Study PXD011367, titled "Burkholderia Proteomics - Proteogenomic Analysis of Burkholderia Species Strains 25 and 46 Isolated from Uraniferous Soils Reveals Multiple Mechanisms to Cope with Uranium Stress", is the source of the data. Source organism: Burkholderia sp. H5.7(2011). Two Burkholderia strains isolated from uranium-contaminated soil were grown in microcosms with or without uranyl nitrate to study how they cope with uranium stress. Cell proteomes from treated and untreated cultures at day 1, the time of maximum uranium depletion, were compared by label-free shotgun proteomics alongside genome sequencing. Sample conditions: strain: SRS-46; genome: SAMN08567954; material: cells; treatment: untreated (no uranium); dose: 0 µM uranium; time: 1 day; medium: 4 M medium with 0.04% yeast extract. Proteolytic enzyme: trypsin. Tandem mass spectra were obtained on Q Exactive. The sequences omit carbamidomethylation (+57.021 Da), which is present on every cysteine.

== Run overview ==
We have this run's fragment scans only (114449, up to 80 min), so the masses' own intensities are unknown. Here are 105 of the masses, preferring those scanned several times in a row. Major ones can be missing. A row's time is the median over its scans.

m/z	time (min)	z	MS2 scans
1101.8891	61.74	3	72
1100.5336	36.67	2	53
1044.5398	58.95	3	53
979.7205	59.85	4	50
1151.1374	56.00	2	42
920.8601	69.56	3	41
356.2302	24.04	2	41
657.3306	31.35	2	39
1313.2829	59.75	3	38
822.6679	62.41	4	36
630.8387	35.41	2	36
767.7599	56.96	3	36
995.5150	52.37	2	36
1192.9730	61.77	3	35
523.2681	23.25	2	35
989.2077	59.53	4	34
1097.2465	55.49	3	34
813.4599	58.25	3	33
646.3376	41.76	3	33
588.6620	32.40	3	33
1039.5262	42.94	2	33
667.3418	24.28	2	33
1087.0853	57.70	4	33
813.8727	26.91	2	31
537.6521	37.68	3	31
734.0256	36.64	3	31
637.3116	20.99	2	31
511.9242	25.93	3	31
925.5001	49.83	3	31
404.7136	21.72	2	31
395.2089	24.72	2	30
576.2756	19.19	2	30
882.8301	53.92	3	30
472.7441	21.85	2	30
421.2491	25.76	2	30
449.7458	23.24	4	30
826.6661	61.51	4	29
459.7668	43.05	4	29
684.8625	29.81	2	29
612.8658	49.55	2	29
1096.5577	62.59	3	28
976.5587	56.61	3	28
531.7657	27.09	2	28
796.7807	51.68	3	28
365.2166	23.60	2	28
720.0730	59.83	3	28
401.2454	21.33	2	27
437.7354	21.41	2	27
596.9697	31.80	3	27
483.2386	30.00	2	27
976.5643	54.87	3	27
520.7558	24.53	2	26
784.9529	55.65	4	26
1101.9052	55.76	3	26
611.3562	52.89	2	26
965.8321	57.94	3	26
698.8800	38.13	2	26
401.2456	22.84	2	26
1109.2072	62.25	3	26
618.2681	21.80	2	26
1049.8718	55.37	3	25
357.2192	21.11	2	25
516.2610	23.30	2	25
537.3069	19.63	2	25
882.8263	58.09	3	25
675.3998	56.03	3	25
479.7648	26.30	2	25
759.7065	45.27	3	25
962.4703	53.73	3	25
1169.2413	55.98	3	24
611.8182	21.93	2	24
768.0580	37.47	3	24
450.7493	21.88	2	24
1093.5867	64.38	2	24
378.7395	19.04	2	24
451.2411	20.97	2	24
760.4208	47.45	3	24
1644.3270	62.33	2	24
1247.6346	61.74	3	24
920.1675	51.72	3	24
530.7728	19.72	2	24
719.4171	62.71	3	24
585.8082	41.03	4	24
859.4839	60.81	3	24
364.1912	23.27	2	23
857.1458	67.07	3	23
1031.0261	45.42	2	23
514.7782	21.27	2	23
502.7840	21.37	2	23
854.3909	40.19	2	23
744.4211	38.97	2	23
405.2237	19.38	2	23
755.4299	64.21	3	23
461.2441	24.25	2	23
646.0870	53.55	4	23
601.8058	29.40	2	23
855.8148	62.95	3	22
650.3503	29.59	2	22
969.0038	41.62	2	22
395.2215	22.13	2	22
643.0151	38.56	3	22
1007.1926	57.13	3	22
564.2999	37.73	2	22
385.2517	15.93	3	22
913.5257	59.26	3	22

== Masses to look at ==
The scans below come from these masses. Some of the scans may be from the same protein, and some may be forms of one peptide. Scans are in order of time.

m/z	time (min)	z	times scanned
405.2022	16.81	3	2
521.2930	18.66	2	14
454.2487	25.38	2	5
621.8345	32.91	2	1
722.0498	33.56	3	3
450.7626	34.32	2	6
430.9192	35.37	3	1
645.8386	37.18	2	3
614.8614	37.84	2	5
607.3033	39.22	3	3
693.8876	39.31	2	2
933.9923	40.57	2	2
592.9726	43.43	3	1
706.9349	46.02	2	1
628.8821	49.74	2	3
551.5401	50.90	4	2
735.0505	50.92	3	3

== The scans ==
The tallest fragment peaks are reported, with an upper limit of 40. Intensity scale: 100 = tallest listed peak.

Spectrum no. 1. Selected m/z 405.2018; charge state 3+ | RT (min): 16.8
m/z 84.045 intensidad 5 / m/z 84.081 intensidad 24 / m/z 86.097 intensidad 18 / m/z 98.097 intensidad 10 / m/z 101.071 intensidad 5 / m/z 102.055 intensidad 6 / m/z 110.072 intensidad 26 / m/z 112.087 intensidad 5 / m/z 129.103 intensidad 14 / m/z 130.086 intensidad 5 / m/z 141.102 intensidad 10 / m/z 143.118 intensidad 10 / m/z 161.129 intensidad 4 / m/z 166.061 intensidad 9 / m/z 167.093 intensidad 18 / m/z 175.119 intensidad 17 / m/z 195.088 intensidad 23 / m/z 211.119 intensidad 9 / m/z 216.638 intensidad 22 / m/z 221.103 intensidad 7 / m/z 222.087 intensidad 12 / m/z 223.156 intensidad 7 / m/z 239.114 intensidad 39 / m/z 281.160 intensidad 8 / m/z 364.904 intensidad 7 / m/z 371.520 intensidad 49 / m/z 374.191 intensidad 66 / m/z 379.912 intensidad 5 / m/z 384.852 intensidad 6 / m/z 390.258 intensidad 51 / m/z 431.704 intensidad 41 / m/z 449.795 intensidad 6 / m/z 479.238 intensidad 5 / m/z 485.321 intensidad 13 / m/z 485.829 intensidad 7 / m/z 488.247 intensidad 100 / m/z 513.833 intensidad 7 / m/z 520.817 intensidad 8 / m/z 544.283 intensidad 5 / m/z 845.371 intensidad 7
Candidates:
- THIDGEETRR (almost certain, 99%)
From: Phenylacetic acid degradation protein (VL15_20725, A0A0J5WQI3, Burkholderia cepacia)
Assigned peaks: 84.05 is imm(E-H2O), 86.10 is imm(L/I), 102.06 is imm(E), 110.07 is imm(H), 112.09 is imm(R-NH3), 175.12 is y1, 211.12 is a2, 216.64 is y3(2+), 221.10 is b2-H2O, 239.11 is b2, 281.16 is y4(2+), 371.52 is y9(3+), 374.19 is y6(2+), 431.70 is y7(2+), 479.24 is y8-H2O(2+), 488.25 is y8(2+), 544.28 is y4-NH3, 845.37 is y7-NH3

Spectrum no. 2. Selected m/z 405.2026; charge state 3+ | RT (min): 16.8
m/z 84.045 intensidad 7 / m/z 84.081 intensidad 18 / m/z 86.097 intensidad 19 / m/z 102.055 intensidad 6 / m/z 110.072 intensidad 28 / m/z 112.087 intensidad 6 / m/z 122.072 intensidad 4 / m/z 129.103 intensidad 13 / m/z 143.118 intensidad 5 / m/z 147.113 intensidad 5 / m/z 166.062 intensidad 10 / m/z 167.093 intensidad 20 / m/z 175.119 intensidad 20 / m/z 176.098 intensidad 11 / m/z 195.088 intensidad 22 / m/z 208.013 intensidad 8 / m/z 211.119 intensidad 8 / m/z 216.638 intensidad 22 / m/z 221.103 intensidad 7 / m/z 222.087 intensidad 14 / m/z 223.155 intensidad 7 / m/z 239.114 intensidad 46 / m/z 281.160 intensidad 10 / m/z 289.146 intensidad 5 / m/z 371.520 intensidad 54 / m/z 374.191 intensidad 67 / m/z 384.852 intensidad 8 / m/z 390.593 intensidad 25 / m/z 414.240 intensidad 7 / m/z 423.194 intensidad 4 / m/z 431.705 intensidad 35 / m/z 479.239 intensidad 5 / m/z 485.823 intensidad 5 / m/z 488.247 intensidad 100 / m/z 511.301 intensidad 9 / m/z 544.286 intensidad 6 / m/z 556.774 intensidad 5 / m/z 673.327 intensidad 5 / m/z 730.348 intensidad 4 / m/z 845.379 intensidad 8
The same precursor as scan 1 and at about the same time. The peaks in common include scan 1's b2, y1, y3(2+), y4(2+), y6(2+), y7(2+), y8(2+) and y9(3+).
Candidates:
- THIDGEETRR (almost certain, 99%)
From: Phenylacetic acid degradation protein (VL15_20725, A0A0J5WQI3, Burkholderia cepacia)
Assigned peaks: 84.05 is imm(E-H2O), 86.10 is imm(L/I), 102.06 is imm(E), 110.07 is imm(H), 112.09 is imm(R-NH3), 175.12 is y1, 211.12 is a2, 216.64 is y3(2+), 221.10 is b2-H2O, 239.11 is b2, 281.16 is y4(2+), 371.52 is y9(3+), 374.19 is y6(2+), 423.19 is y7-NH3(2+), 431.71 is y7(2+), 479.24 is y8-H2O(2+), 488.25 is y8(2+), 544.29 is y4-NH3, 556.77 is y9(2+), 673.33 is y5-NH3, 730.35 is y6-NH3, 845.38 is y7-NH3

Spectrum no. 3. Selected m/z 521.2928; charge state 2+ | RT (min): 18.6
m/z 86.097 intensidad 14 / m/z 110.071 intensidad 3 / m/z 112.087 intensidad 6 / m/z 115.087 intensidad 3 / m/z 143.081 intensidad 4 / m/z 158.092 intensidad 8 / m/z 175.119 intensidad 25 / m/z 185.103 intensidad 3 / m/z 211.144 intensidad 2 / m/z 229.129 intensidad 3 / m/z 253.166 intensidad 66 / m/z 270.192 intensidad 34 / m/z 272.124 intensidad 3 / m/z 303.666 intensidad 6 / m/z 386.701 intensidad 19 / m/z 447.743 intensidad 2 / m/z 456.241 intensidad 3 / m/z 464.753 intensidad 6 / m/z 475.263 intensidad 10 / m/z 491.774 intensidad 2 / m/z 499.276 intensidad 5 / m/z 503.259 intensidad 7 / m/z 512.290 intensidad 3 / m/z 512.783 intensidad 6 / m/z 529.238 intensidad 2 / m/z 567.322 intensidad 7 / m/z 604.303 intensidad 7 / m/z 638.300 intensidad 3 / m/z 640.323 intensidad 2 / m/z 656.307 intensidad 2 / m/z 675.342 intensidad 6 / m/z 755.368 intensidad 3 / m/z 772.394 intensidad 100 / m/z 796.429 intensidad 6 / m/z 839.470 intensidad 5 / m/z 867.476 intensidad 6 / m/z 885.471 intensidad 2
Candidates:
- LRPAETQAR (almost certain, 99%)
From: Transcription antitermination protein NusB (nusB, A0A108CXZ9, Burkholderia ubonensis)
Assigned peaks: 86.10 is imm(L/I), 112.09 is imm(R-NH3), 158.09 is y1-NH3, 175.12 is y1, 229.13 is y2-NH3, 253.17 is b2-NH3, 270.19 is b2, 386.70 is y7(2+), 456.24 is y8-NH3(2+), 464.75 is y8(2+), 475.26 is y4, 512.29 is prec-H2O(2+), 512.78 is prec-NH3(2+), 567.32 is b5, 604.30 is y5, 675.34 is y6, 755.37 is y7-NH3, 772.39 is y7, 796.43 is b7, 839.47 is a8, 867.48 is b8

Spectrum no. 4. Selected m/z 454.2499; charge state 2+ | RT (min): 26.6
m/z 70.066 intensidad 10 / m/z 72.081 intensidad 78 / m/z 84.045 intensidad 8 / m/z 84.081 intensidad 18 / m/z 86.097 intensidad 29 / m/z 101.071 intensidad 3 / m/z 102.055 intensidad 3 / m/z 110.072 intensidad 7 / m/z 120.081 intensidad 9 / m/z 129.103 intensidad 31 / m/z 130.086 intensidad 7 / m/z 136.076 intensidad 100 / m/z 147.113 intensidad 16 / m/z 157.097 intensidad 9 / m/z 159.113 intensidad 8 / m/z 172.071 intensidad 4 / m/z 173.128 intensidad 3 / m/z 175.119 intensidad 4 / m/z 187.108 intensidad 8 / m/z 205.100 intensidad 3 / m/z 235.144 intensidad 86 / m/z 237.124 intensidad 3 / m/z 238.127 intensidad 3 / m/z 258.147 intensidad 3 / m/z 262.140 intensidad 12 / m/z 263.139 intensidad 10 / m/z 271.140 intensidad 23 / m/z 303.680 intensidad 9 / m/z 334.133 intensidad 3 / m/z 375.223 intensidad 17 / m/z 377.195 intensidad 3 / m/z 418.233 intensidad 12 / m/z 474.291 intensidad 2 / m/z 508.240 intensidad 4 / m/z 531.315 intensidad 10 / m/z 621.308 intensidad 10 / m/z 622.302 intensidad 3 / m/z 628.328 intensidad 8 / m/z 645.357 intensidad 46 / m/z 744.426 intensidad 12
Candidates:
- YVNGVLDK (almost certain, 99%)
From: Transcription antitermination protein NusB (nusB, A0A108CXZ9, Burkholderia ubonensis)
Assigned peaks: 72.08 is imm(V), 84.08 is imm(K-NH3), 86.10 is imm(L/I), 129.10 is y1-H2O, 130.09 is y1-NH3, 136.08 is imm(Y), 147.11 is y1, 157.10 is internal GV, 172.07 is internal NG, 235.14 is a2, 262.14 is y2, 263.14 is b2, 271.14 is internal VNG, 375.22 is y3, 474.29 is y4, 531.32 is y5, 628.33 is y6-NH3, 645.36 is y6, 744.43 is y7

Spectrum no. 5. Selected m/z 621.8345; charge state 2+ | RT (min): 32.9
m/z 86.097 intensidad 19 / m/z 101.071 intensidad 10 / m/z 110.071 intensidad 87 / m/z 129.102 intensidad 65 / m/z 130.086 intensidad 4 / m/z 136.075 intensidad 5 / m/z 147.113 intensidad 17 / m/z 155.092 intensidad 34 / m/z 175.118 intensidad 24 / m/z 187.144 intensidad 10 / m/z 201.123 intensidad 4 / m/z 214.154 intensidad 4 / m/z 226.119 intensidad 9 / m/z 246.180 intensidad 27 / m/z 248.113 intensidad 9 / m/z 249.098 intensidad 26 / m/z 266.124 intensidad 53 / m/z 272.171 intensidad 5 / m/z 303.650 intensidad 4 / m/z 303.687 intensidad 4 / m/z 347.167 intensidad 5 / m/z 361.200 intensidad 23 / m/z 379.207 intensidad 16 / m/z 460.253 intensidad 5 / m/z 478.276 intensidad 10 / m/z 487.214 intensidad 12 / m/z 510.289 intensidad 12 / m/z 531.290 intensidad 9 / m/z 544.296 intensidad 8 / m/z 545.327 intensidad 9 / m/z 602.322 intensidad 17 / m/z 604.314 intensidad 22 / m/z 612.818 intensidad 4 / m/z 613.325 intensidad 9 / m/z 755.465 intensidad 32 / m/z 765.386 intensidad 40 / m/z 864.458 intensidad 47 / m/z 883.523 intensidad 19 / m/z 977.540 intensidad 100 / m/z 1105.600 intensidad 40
Candidates:
- HQLVYAALGDR (almost certain, 99%)
From: BolA family transcriptional regulator (yrbA, A0A081V0R4, Burkholderia cepacia)
Assigned peaks: 86.10 is imm(L/I), 101.07 is imm(Q), 110.07 is imm(H), 136.08 is imm(Y), 175.12 is y1, 248.11 is b2-H2O, 249.10 is b2-NH3, 266.12 is b2, 347.17 is y3, 361.20 is b3-H2O, 379.21 is b3, 460.25 is y4, 478.28 is b4, 531.29 is y5, 544.30 is y10-H2O(2+), 602.32 is y6, 613.33 is prec-NH3(2+), 765.39 is y7, 864.46 is y8, 977.54 is y9, 1105.60 is y10
Looks chimeric with: DDKGAPIALDVK [z=2] - 147.11 is y1, 246.18 is y2, 487.21 is b5, 545.33 is y5, 755.47 is y7, 883.52 is y9

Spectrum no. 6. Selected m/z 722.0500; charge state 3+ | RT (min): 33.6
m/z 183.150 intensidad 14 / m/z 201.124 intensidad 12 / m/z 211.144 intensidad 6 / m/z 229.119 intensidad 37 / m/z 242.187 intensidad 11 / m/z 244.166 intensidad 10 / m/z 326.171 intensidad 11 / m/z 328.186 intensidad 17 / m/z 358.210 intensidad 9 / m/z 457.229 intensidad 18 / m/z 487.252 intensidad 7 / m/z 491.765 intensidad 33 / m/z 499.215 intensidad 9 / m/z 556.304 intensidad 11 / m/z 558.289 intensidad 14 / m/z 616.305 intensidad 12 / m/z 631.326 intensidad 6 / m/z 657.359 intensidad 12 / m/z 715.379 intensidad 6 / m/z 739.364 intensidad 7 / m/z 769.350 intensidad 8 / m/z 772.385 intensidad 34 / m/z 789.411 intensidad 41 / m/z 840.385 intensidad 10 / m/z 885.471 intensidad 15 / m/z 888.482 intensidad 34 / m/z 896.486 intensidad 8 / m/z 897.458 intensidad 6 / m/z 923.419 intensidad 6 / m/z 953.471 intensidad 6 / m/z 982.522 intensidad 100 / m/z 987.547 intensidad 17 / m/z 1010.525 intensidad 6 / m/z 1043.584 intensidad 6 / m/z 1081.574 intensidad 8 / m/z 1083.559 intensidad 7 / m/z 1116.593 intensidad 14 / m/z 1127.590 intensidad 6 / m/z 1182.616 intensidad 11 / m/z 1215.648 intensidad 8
Candidates:
- LKPGAGTN(deam)GVNATPLDVAENPK (highly likely, 85%)
From: Lipoprotein (WI38_20035, A0A102IBB0, Burkholderia ubonensis)
Assigned peaks: 183.15 is internal PL-CO, 201.12 is internal LD-CO, 211.14 is internal PL, 229.12 is internal LD, 242.19 is b2, 244.17 is y2, 326.17 is internal PLD, 328.19 is internal LDV, 358.21 is y3, 487.25 is y4, 491.77 is y9(2+), 499.22 is internal PGAGTN(deam), 558.29 is y5, 631.33 is b14-H2O(2+), 657.36 is y6, 772.39 is y7, 885.47 is y8, 896.49 is b10, 953.47 is y20-NH3(2+), 982.52 is y9, 1010.53 is b11, 1081.57 is b12, 1182.62 is b13

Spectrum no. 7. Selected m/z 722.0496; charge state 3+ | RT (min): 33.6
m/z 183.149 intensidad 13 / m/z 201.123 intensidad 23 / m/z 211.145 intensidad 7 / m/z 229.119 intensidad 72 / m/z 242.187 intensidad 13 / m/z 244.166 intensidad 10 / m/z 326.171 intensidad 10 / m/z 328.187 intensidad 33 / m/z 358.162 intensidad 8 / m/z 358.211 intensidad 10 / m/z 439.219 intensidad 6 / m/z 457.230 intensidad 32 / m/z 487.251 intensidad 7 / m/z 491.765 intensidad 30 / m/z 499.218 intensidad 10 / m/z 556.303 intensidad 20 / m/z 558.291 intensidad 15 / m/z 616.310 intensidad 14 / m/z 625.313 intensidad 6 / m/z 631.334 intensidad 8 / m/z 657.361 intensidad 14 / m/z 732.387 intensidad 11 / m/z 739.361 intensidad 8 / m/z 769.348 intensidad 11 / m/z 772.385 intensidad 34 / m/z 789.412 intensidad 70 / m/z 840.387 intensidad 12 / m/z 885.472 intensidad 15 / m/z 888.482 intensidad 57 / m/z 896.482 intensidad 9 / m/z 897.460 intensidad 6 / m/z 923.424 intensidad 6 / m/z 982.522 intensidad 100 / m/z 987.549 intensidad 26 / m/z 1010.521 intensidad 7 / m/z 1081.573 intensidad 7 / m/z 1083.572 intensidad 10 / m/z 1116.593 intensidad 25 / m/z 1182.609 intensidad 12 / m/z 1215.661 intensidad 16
The same precursor as scan 6 and at about the same time. The peaks in common include scan 6's y3, y4, y5, y6, y7, y8, y9 and y9(2+).
Candidates:
- LKPGAGTN(deam)GVNATPLDVAENPK (highly likely, 85%)
From: Lipoprotein (WI38_20035, A0A102IBB0, Burkholderia ubonensis)
Assigned peaks: 242.19 is b2, 244.17 is y2, 326.17 is internal PLD, 328.19 is internal LDV, 358.21 is y3, 487.25 is y4, 491.77 is y9(2+), 499.22 is internal PGAGTN(deam), 558.29 is y5, 631.33 is b14-H2O(2+), 657.36 is y6, 772.39 is y7, 885.47 is y8, 896.48 is b10, 982.52 is y9, 1010.52 is b11, 1081.57 is b12, 1083.57 is y10, 1182.61 is b13

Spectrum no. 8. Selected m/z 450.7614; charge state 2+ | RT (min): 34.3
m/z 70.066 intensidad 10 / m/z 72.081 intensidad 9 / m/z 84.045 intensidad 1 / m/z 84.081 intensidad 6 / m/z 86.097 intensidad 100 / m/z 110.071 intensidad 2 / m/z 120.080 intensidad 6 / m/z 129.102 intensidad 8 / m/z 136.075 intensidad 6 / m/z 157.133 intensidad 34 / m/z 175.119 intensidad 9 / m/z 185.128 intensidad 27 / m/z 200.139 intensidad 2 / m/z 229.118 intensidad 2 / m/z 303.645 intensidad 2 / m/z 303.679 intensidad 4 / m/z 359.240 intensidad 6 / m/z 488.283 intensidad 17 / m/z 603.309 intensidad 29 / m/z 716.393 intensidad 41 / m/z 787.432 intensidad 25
Candidates:
- LALDEAIR (almost certain, 99%)
From: Universal stress protein UspA (WM16_26730, A0A107I9R6, Burkholderia ubonensis)
Assigned peaks: 84.05 is imm(E-H2O), 86.10 is imm(L/I), 157.13 is a2, 175.12 is y1, 185.13 is b2, 229.12 is internal LD, 359.24 is y3, 488.28 is y4, 603.31 is y5, 716.39 is y6, 787.43 is y7

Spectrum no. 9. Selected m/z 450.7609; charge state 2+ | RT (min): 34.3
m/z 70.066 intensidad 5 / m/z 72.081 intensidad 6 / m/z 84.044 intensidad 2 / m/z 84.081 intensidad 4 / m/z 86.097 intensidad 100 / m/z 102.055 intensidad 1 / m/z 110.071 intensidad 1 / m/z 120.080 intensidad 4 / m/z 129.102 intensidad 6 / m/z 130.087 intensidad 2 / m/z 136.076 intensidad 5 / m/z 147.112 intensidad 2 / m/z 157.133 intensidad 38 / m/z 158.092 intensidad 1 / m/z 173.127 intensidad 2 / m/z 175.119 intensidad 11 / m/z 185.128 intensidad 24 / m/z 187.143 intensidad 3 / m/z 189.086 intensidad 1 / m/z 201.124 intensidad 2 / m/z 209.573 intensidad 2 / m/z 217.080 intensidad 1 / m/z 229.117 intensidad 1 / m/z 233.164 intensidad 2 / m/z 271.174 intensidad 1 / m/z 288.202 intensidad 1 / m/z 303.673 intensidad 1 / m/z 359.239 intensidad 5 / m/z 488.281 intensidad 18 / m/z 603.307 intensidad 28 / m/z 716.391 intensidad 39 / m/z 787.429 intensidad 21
The same precursor as scan 8 and at about the same time. Recurring here: scan 8's b2, y1, y3, y4, y5, y6 and y7.
Candidates:
- LALDEAIR (almost certain, 99%)
From: Universal stress protein UspA (WM16_26730, A0A107I9R6, Burkholderia ubonensis)
Assigned peaks: 84.04 is imm(E-H2O), 86.10 is imm(L/I), 102.06 is imm(E), 157.13 is a2, 158.09 is y1-NH3, 175.12 is y1, 185.13 is b2, 201.12 is internal LD-CO, 229.12 is internal LD, 271.17 is y2-NH3, 288.20 is y2, 359.24 is y3, 488.28 is y4, 603.31 is y5, 716.39 is y6, 787.43 is y7

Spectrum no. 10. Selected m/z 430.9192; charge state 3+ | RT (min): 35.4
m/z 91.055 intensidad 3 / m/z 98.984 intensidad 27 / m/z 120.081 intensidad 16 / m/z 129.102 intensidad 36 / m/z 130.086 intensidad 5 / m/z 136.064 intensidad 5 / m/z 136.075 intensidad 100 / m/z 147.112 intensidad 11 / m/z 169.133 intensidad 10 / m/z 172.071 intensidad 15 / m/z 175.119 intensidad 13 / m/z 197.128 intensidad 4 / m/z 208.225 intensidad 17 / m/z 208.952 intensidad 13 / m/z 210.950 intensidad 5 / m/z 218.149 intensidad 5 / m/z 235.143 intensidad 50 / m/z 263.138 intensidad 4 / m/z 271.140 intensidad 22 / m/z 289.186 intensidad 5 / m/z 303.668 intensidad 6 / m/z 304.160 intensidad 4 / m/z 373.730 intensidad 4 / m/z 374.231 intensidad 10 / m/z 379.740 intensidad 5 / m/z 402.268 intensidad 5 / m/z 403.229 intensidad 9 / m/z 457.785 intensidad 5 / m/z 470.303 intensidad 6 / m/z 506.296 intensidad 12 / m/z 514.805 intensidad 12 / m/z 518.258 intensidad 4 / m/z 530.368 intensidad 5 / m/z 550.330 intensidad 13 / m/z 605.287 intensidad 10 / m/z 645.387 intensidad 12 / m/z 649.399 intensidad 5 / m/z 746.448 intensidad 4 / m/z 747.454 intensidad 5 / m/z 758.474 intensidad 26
Compared with scan 4, this peptide measures about 383.25 Da heavier. Shared peaks include that scan's b2 and y1. Moved by the same mass: scan 4's y2 to 645.39 (y6 here), y3 to 758.47 (y7 here).
Candidates:
- YVNGVLDKLAAK (almost certain, 99%)
From: Transcription antitermination protein NusB (nusB, A0A108CXZ9, Burkholderia ubonensis)
Assigned peaks: 129.10 is y1-H2O, 130.09 is y1-NH3, 136.08 is imm(Y), 147.11 is y1, 172.07 is internal NG, 218.15 is y2, 235.14 is a2, 263.14 is b2, 271.14 is internal VNG, 289.19 is y3, 379.74 is y7(2+), 402.27 is y4, 457.79 is y9(2+), 506.30 is y10-NH3(2+), 514.81 is y10(2+), 530.37 is y5, 645.39 is y6, 758.47 is y7

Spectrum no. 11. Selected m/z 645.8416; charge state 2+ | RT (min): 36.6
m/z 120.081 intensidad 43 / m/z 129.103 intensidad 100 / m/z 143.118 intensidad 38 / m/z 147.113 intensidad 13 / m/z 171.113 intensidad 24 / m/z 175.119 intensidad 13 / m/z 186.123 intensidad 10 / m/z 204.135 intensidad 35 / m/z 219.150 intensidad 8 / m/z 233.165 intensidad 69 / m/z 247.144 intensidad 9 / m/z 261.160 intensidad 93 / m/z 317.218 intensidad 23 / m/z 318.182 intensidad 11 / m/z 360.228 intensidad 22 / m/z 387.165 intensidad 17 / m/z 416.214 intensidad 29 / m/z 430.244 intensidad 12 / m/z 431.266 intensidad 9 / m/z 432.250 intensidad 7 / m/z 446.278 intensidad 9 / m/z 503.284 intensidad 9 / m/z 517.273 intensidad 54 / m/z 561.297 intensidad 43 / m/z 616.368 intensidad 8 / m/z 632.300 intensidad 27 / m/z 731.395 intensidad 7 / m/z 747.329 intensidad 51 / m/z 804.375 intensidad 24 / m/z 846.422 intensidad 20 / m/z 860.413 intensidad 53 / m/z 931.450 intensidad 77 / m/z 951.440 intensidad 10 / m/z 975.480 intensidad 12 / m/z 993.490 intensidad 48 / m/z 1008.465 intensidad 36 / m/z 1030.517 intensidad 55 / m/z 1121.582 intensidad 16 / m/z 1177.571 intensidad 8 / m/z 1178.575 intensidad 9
Candidates:
- IFVALDDSPSAR (almost certain, 99%)
From: Universal stress protein UspA (WM16_26730, A0A107I9R6, Burkholderia ubonensis)
Assigned peaks: 120.08 is imm(F), 143.12 is internal VA-CO, 171.11 is internal VA, 175.12 is y1, 219.15 is internal FV-CO, 233.17 is a2, 247.14 is internal FV, 261.16 is b2, 318.18 is internal FVA, 360.23 is b3, 430.24 is y4, 431.27 is b4, 517.27 is y5, 632.30 is y6, 747.33 is y7, 860.41 is y8, 931.45 is y9, 1030.52 is y10

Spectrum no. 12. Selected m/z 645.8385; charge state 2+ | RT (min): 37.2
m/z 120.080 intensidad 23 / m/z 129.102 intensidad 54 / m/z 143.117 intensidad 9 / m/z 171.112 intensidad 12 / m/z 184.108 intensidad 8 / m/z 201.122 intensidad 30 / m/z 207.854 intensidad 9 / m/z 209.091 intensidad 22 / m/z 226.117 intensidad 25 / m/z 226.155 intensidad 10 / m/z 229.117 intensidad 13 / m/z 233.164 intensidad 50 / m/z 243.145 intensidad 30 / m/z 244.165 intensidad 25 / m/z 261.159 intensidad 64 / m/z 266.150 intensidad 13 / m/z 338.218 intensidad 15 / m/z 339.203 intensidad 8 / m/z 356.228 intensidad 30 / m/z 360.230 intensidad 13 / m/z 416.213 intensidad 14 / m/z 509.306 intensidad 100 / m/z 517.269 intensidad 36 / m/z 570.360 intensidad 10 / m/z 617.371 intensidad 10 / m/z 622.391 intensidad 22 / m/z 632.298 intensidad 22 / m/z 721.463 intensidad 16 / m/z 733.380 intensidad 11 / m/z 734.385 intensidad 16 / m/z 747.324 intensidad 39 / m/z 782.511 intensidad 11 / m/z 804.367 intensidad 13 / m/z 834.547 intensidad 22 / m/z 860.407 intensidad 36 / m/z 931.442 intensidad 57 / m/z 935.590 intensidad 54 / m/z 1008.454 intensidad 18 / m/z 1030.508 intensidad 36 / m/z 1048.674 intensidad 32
The same precursor as scan 11. Recurring here: that scan's b2, b3, y5, y6, y7, y8, y9 and y10.
Candidates:
- IFVALDDSPSAR (almost certain, 99%)
From: Universal stress protein UspA (WM16_26730, A0A107I9R6, Burkholderia ubonensis)
Assigned peaks: 120.08 is imm(F), 233.16 is a2, 243.15 is b2-H2O, 261.16 is b2, 360.23 is b3, 517.27 is y5, 632.30 is y6, 747.32 is y7, 860.41 is y8, 931.44 is y9, 1030.51 is y10

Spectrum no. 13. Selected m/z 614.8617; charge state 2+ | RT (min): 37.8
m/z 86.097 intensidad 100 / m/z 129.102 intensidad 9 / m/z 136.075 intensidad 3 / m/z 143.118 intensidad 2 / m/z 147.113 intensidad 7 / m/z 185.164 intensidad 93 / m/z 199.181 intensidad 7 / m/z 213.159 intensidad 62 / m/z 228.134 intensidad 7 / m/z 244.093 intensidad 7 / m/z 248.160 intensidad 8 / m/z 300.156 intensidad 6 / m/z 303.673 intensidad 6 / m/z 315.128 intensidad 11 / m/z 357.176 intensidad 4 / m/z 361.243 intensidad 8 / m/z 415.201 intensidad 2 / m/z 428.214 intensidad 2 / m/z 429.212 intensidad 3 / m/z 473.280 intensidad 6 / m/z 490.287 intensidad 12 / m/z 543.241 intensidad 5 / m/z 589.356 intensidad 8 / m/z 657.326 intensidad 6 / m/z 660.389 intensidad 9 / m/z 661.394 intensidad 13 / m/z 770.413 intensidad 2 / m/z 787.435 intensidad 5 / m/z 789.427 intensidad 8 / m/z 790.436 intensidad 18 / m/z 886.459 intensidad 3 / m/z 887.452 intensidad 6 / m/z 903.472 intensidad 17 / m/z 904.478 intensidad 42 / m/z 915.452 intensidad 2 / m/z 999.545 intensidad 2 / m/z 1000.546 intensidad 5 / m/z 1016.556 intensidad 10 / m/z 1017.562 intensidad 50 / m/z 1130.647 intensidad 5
Candidates:
- VIINEAVELTK (almost certain, 99%)
From: Transcription antitermination protein NusB (nusB, A0A108CXZ9, Burkholderia ubonensis)
Assigned peaks: 86.10 is imm(L/I), 129.10 is y1-H2O, 147.11 is y1, 185.16 is a2, 213.16 is b2, 228.13 is internal IN, 244.09 is internal NE, 248.16 is y2, 300.16 is internal EAV, 315.13 is internal NEA, 357.18 is internal INE, 361.24 is y3, 428.21 is internal INEA, 490.29 is y4, 589.36 is y5, 660.39 is y6, 789.43 is y7, 886.46 is y8-NH3, 903.47 is y8, 999.55 is y9-NH3, 1016.56 is y9

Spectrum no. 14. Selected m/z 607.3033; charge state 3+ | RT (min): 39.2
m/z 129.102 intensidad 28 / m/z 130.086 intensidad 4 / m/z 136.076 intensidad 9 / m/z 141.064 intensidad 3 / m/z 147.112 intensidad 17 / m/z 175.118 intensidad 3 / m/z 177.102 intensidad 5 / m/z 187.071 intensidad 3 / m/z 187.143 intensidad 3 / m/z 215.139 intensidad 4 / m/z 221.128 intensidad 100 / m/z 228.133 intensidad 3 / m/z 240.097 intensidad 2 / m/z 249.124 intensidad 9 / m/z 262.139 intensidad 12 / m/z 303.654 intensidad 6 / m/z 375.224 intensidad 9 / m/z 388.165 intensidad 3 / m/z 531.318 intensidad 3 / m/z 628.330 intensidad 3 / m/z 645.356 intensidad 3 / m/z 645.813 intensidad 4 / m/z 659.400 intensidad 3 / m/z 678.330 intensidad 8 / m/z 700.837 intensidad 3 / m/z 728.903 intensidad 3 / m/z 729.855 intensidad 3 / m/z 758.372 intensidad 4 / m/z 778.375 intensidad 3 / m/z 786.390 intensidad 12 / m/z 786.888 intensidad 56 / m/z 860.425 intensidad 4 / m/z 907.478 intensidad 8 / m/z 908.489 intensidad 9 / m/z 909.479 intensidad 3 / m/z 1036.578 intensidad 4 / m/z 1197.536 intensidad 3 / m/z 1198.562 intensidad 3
Relative to scan 4, the neutral mass is about 912.40 Da heavier. Recurring here: that scan's y1, y2, y3, y5 and y6.
Candidates:
- TFGGSDGYKYVNGVLDK (almost certain, 99%)
From: Transcription antitermination protein NusB (nusB, A0A108CXZ9, Burkholderia ubonensis)
Assigned peaks: 129.10 is y1-H2O, 130.09 is y1-NH3, 136.08 is imm(Y), 147.11 is y1, 221.13 is a2, 249.12 is b2, 262.14 is y2, 375.22 is y3, 531.32 is y5, 628.33 is y11(2+), 645.36 is y6, 786.39 is y15(2+), 907.48 is y8, 908.49 is y8 13C

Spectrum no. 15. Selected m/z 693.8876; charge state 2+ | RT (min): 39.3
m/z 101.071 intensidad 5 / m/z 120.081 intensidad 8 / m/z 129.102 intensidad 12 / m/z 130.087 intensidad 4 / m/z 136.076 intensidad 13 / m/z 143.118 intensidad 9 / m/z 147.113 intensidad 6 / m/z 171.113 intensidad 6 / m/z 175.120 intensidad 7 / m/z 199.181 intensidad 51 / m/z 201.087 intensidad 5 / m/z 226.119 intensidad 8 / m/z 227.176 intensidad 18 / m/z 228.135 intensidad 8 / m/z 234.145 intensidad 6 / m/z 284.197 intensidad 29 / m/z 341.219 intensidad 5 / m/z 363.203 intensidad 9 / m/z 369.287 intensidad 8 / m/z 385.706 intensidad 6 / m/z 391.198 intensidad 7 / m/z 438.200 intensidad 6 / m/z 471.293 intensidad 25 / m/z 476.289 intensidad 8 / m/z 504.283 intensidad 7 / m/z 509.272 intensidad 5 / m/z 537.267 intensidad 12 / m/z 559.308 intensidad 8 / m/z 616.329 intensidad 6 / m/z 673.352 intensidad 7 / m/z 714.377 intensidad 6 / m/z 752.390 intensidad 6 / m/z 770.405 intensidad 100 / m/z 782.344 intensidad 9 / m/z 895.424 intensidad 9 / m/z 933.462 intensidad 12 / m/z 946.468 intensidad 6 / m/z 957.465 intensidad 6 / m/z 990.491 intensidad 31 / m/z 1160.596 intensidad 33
Candidates:
- LIGLGYPGGPEVSK (almost certain, 99%)
From: tRNA N6-adenosine threonylcarbamoyltransferase (tsaD, A0AAQ0F8H8, Burkholderia cepacia)
Assigned peaks: 129.10 is y1-H2O, 130.09 is y1-NH3, 136.08 is imm(Y), 143.12 is internal IG-CO, 147.11 is y1, 171.11 is internal IG, 199.18 is a2, 227.18 is b2, 228.14 is internal GLG, 234.15 is y2, 284.20 is b3, 341.22 is internal IGLG, 385.71 is y8(2+), 391.20 is internal GLGY, 438.20 is internal PGGPE, 537.27 is internal PGGPEV, 559.31 is y5, 616.33 is y6, 673.35 is y7, 752.39 is y8-H2O, 770.41 is y8, 933.46 is y9, 990.49 is y10, 1160.60 is y12

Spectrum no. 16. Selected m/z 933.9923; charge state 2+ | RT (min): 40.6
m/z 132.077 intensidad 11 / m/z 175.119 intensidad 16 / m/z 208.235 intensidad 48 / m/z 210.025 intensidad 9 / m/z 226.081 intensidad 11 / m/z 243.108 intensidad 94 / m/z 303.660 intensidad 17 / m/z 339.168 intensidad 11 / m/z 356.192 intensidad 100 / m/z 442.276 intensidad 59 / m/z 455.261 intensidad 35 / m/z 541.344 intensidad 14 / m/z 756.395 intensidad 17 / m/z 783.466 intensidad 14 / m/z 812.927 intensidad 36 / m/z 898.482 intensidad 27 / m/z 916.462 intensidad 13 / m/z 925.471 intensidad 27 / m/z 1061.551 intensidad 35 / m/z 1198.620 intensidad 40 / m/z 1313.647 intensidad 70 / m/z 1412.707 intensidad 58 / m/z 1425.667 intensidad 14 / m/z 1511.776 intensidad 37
Candidates: no reliable match

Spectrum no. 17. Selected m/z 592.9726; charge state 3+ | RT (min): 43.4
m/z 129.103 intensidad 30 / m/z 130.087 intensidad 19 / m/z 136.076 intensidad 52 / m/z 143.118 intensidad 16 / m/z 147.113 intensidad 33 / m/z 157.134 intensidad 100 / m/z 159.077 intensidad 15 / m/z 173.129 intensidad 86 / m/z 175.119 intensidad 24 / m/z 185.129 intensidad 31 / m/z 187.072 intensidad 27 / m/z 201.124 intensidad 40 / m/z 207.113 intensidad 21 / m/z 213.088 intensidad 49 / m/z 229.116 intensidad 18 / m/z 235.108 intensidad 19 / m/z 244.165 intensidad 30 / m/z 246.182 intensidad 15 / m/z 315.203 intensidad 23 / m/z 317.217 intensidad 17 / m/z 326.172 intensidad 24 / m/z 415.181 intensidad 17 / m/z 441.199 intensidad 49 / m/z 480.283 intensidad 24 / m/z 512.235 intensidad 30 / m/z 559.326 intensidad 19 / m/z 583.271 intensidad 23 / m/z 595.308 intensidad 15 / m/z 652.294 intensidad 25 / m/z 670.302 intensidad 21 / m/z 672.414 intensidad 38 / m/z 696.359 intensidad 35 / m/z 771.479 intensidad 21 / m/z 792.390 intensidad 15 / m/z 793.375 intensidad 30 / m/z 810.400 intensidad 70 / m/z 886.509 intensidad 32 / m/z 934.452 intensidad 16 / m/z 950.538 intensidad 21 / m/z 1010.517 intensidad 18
Candidates:
- ALPDLDAASINTDYAVK (almost certain, 99%)
From: Lipoprotein (WI38_20035, A0A102IBB0, Burkholderia ubonensis)
Assigned peaks: 129.10 is y1-H2O, 130.09 is y1-NH3, 136.08 is imm(Y), 147.11 is y1, 157.13 is a2, 185.13 is b2, 246.18 is y2, 317.22 is y3, 326.17 is internal LPD, 441.20 is internal PDLD, 480.28 is y4, 512.24 is internal PDLDA, 583.27 is internal PDLDAA, 595.31 is y5, 696.36 is b7, 792.39 is y7-H2O, 793.38 is y7-NH3, 810.40 is y7, 1010.52 is y9
Looks chimeric with: ADLDVIMIAPK [z=2] - 187.07 is b2, 244.17 is y2, 315.20 is y3, 415.18 is b4, 559.33 is y5, 672.41 is y6, 771.48 is y7, 886.51 is y8

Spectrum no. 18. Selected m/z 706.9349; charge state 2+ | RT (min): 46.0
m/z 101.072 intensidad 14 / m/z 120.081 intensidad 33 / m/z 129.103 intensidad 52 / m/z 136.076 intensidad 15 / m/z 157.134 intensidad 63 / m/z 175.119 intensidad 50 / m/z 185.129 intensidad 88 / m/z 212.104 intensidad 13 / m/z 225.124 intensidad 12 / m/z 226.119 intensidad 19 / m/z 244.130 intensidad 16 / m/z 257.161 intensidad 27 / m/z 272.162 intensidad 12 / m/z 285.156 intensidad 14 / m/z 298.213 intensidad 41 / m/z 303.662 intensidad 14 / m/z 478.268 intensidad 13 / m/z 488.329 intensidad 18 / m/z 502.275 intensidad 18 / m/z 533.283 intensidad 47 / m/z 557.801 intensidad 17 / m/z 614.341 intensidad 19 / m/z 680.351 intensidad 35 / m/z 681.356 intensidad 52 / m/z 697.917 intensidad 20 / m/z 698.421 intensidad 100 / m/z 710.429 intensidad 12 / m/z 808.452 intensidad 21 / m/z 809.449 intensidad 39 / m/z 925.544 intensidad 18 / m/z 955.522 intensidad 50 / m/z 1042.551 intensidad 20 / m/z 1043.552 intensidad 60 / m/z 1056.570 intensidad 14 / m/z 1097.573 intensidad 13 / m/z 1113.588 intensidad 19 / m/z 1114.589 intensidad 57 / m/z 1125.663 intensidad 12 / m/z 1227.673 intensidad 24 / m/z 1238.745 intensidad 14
Candidates:
- RLLVGSVAESLLR (highly likely, 90%)
From: Universal stress protein UspA (WM16_26730, A0A107I9R6, Burkholderia ubonensis)
Assigned peaks: 175.12 is y1, 698.42 is prec-NH3(2+), 925.54 is b9, 1125.66 is b11, 1238.75 is b12
Looks chimeric with: ALLASFKFPFRN [z=2] - 185.13 is b2, 298.21 is b3, 533.28 is y4, 680.35 is y5, 808.45 is y6, 955.52 is y7, 1042.55 is y8, 1113.59 is y9

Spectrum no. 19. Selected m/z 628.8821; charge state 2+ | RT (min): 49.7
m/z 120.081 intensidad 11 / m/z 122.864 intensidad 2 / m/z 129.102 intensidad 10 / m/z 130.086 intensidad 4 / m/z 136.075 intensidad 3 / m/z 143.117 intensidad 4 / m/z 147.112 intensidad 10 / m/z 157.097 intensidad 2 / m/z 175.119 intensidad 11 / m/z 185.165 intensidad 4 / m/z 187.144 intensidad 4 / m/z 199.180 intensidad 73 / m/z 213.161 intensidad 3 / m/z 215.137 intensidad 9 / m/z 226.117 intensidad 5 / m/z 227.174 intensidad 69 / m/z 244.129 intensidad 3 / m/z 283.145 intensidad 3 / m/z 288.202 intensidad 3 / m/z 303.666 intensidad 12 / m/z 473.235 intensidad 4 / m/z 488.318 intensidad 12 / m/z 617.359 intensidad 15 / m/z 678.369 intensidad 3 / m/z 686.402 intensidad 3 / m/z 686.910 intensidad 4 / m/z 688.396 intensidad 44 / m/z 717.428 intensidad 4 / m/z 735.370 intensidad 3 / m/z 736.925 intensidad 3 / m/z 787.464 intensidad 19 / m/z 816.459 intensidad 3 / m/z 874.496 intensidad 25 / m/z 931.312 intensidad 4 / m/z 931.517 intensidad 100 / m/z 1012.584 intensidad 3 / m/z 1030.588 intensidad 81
Candidates:
- LLVGSVAESLLR (almost certain, 99%)
From: Universal stress protein UspA (WM16_26730, A0A107I9R6, Burkholderia ubonensis)
Assigned peaks: 129.10 is internal VG-CO, 157.10 is internal VG, 175.12 is y1, 185.17 is internal LV-CO, 199.18 is a2, 213.16 is internal LV, 226.12 is internal VGS-H2O, 227.17 is b2, 244.13 is internal VGS, 288.20 is y2, 488.32 is y4, 617.36 is y5, 688.40 is y6, 787.46 is y7, 874.50 is y8, 931.52 is y9, 1030.59 is y10

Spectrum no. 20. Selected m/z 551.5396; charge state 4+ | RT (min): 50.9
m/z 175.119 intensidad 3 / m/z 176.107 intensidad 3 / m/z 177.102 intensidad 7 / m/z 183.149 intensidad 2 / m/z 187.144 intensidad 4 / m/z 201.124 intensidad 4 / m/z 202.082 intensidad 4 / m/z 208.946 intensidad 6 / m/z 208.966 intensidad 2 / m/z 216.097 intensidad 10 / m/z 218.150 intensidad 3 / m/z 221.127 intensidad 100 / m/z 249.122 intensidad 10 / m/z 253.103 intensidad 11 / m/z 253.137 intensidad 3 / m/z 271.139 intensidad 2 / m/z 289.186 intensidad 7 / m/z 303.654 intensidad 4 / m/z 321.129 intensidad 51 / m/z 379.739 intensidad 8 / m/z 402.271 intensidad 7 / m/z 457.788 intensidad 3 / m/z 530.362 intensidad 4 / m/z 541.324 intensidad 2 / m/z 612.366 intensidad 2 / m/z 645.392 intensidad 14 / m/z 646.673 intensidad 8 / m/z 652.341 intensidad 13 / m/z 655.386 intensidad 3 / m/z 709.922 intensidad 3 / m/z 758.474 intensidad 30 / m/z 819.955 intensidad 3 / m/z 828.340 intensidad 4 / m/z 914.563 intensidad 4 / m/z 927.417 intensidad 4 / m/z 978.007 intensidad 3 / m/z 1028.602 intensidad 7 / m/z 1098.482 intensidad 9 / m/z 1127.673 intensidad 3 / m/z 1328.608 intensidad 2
Relative to scan 14, the neutral mass is about 383.24 Da heavier. The peaks in common include that scan's b2. Shifted by that mass: that scan's y1 to 530.36 (y5 here), y2 to 645.39 (y6 here), y3 to 758.47 (y7 here), y5 to 914.56 (y9 here), y6 to 1028.60 (y10 here).
Candidates:
- TFGGSDGYKYVNGVLDKLAAK (almost certain, 99%)
From: Transcription antitermination protein NusB (nusB, A0A108CXZ9, Burkholderia ubonensis)
Assigned peaks: 201.12 is y2-NH3, 202.08 is internal GGS, 218.15 is y2, 221.13 is a2, 249.12 is b2, 271.14 is internal VNG, 289.19 is y3, 379.74 is y7(2+), 402.27 is y4, 457.79 is y9(2+), 530.36 is y5, 645.39 is y6, 652.34 is y19(3+), 709.92 is y13(2+), 758.47 is y7, 819.96 is y15(2+), 914.56 is y9, 978.01 is y19(2+), 1028.60 is y10, 1127.67 is y11, 1328.61 is b13-H2O

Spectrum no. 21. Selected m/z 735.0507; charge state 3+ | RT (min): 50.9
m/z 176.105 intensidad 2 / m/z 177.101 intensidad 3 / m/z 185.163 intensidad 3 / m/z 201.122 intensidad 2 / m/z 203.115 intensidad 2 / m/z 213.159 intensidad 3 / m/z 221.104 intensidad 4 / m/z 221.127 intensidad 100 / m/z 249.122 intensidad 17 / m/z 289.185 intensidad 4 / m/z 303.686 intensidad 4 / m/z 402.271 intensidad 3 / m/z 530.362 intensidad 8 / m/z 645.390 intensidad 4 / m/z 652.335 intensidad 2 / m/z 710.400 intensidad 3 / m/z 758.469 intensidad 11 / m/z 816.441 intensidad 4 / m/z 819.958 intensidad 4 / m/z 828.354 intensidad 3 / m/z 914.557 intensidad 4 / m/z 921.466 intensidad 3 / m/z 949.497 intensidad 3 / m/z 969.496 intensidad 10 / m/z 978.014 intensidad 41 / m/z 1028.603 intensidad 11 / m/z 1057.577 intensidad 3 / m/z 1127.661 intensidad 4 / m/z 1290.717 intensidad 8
The same neutral mass as scan 20, at another charge and at about the same time. The peaks in common include scan 20's y5, y6, y7, y9, y10, y11, y15(2+) and y19(2+).
Candidates:
- TFGGSDGYKYVNGVLDKLAAK (almost certain, 99%)
From: Transcription antitermination protein NusB (nusB, A0A108CXZ9, Burkholderia ubonensis)
Assigned peaks: 185.16 is internal VL-CO, 201.12 is y2-NH3, 213.16 is internal VL, 221.13 is a2, 249.12 is b2, 289.19 is y3, 402.27 is y4, 530.36 is y5, 645.39 is y6, 758.47 is y7, 819.96 is y15(2+), 914.56 is y9, 949.50 is y18(2+), 969.50 is y19-NH3(2+), 978.01 is y19(2+), 1028.60 is y10, 1127.66 is y11, 1290.72 is y12

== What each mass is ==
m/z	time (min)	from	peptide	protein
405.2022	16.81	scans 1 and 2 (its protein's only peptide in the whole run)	THIDGEETRR	Phenylacetic acid degradation protein (A0A0J5WQI3) (rests on one peptide)
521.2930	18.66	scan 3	LRPAETQAR	nusB
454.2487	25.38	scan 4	YVNGVLDK	nusB
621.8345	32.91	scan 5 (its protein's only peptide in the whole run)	HQLVYAALGDR	yrbA (rests on one peptide)
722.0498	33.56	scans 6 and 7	LKPGAGTN(deam)GVNATPLDVAENPK	Lipoprotein (A0A102IBB0)
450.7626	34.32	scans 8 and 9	LALDEAIR	Universal stress protein UspA (A0A107I9R6)
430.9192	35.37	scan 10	YVNGVLDKLAAK	nusB
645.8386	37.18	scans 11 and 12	IFVALDDSPSAR	Universal stress protein UspA (A0A107I9R6)
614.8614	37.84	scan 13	VIINEAVELTK	nusB
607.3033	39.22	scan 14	TFGGSDGYKYVNGVLDK	nusB
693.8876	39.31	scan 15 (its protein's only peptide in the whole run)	LIGLGYPGGPEVSK	tsaD (rests on one peptide)
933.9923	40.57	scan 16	unknown	-
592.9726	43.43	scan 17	ALPDLDAASINTDYAVK	Lipoprotein (A0A102IBB0)
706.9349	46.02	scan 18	RLLVGSVAESLLR	Universal stress protein UspA (A0A107I9R6)
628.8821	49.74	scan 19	LLVGSVAESLLR	Universal stress protein UspA (A0A107I9R6)
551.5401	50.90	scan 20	TFGGSDGYKYVNGVLDKLAAK	nusB
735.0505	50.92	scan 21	TFGGSDGYKYVNGVLDKLAAK	nusB

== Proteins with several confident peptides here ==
- Scans 3, 4, 10, 13, 14, 20 and 21: 6 peptides of Transcription antitermination protein NusB (nusB, A0A108CXZ9, Burkholderia ubonensis). These scans cover residues 102-142 of its 145 residues.
- Scans 6, 7 and 17: 2 peptides of Lipoprotein (WI38_20035, A0A102IBB0, Burkholderia ubonensis). These scans cover residues 154-175 and 190-206 of its 269 residues.
- Scans 8, 9, 11, 12, 18 and 19: 4 peptides of Universal stress protein UspA (WM16_26730, A0A107I9R6, Burkholderia ubonensis). These scans cover residues 5-24 and 124-136 of its 156 residues.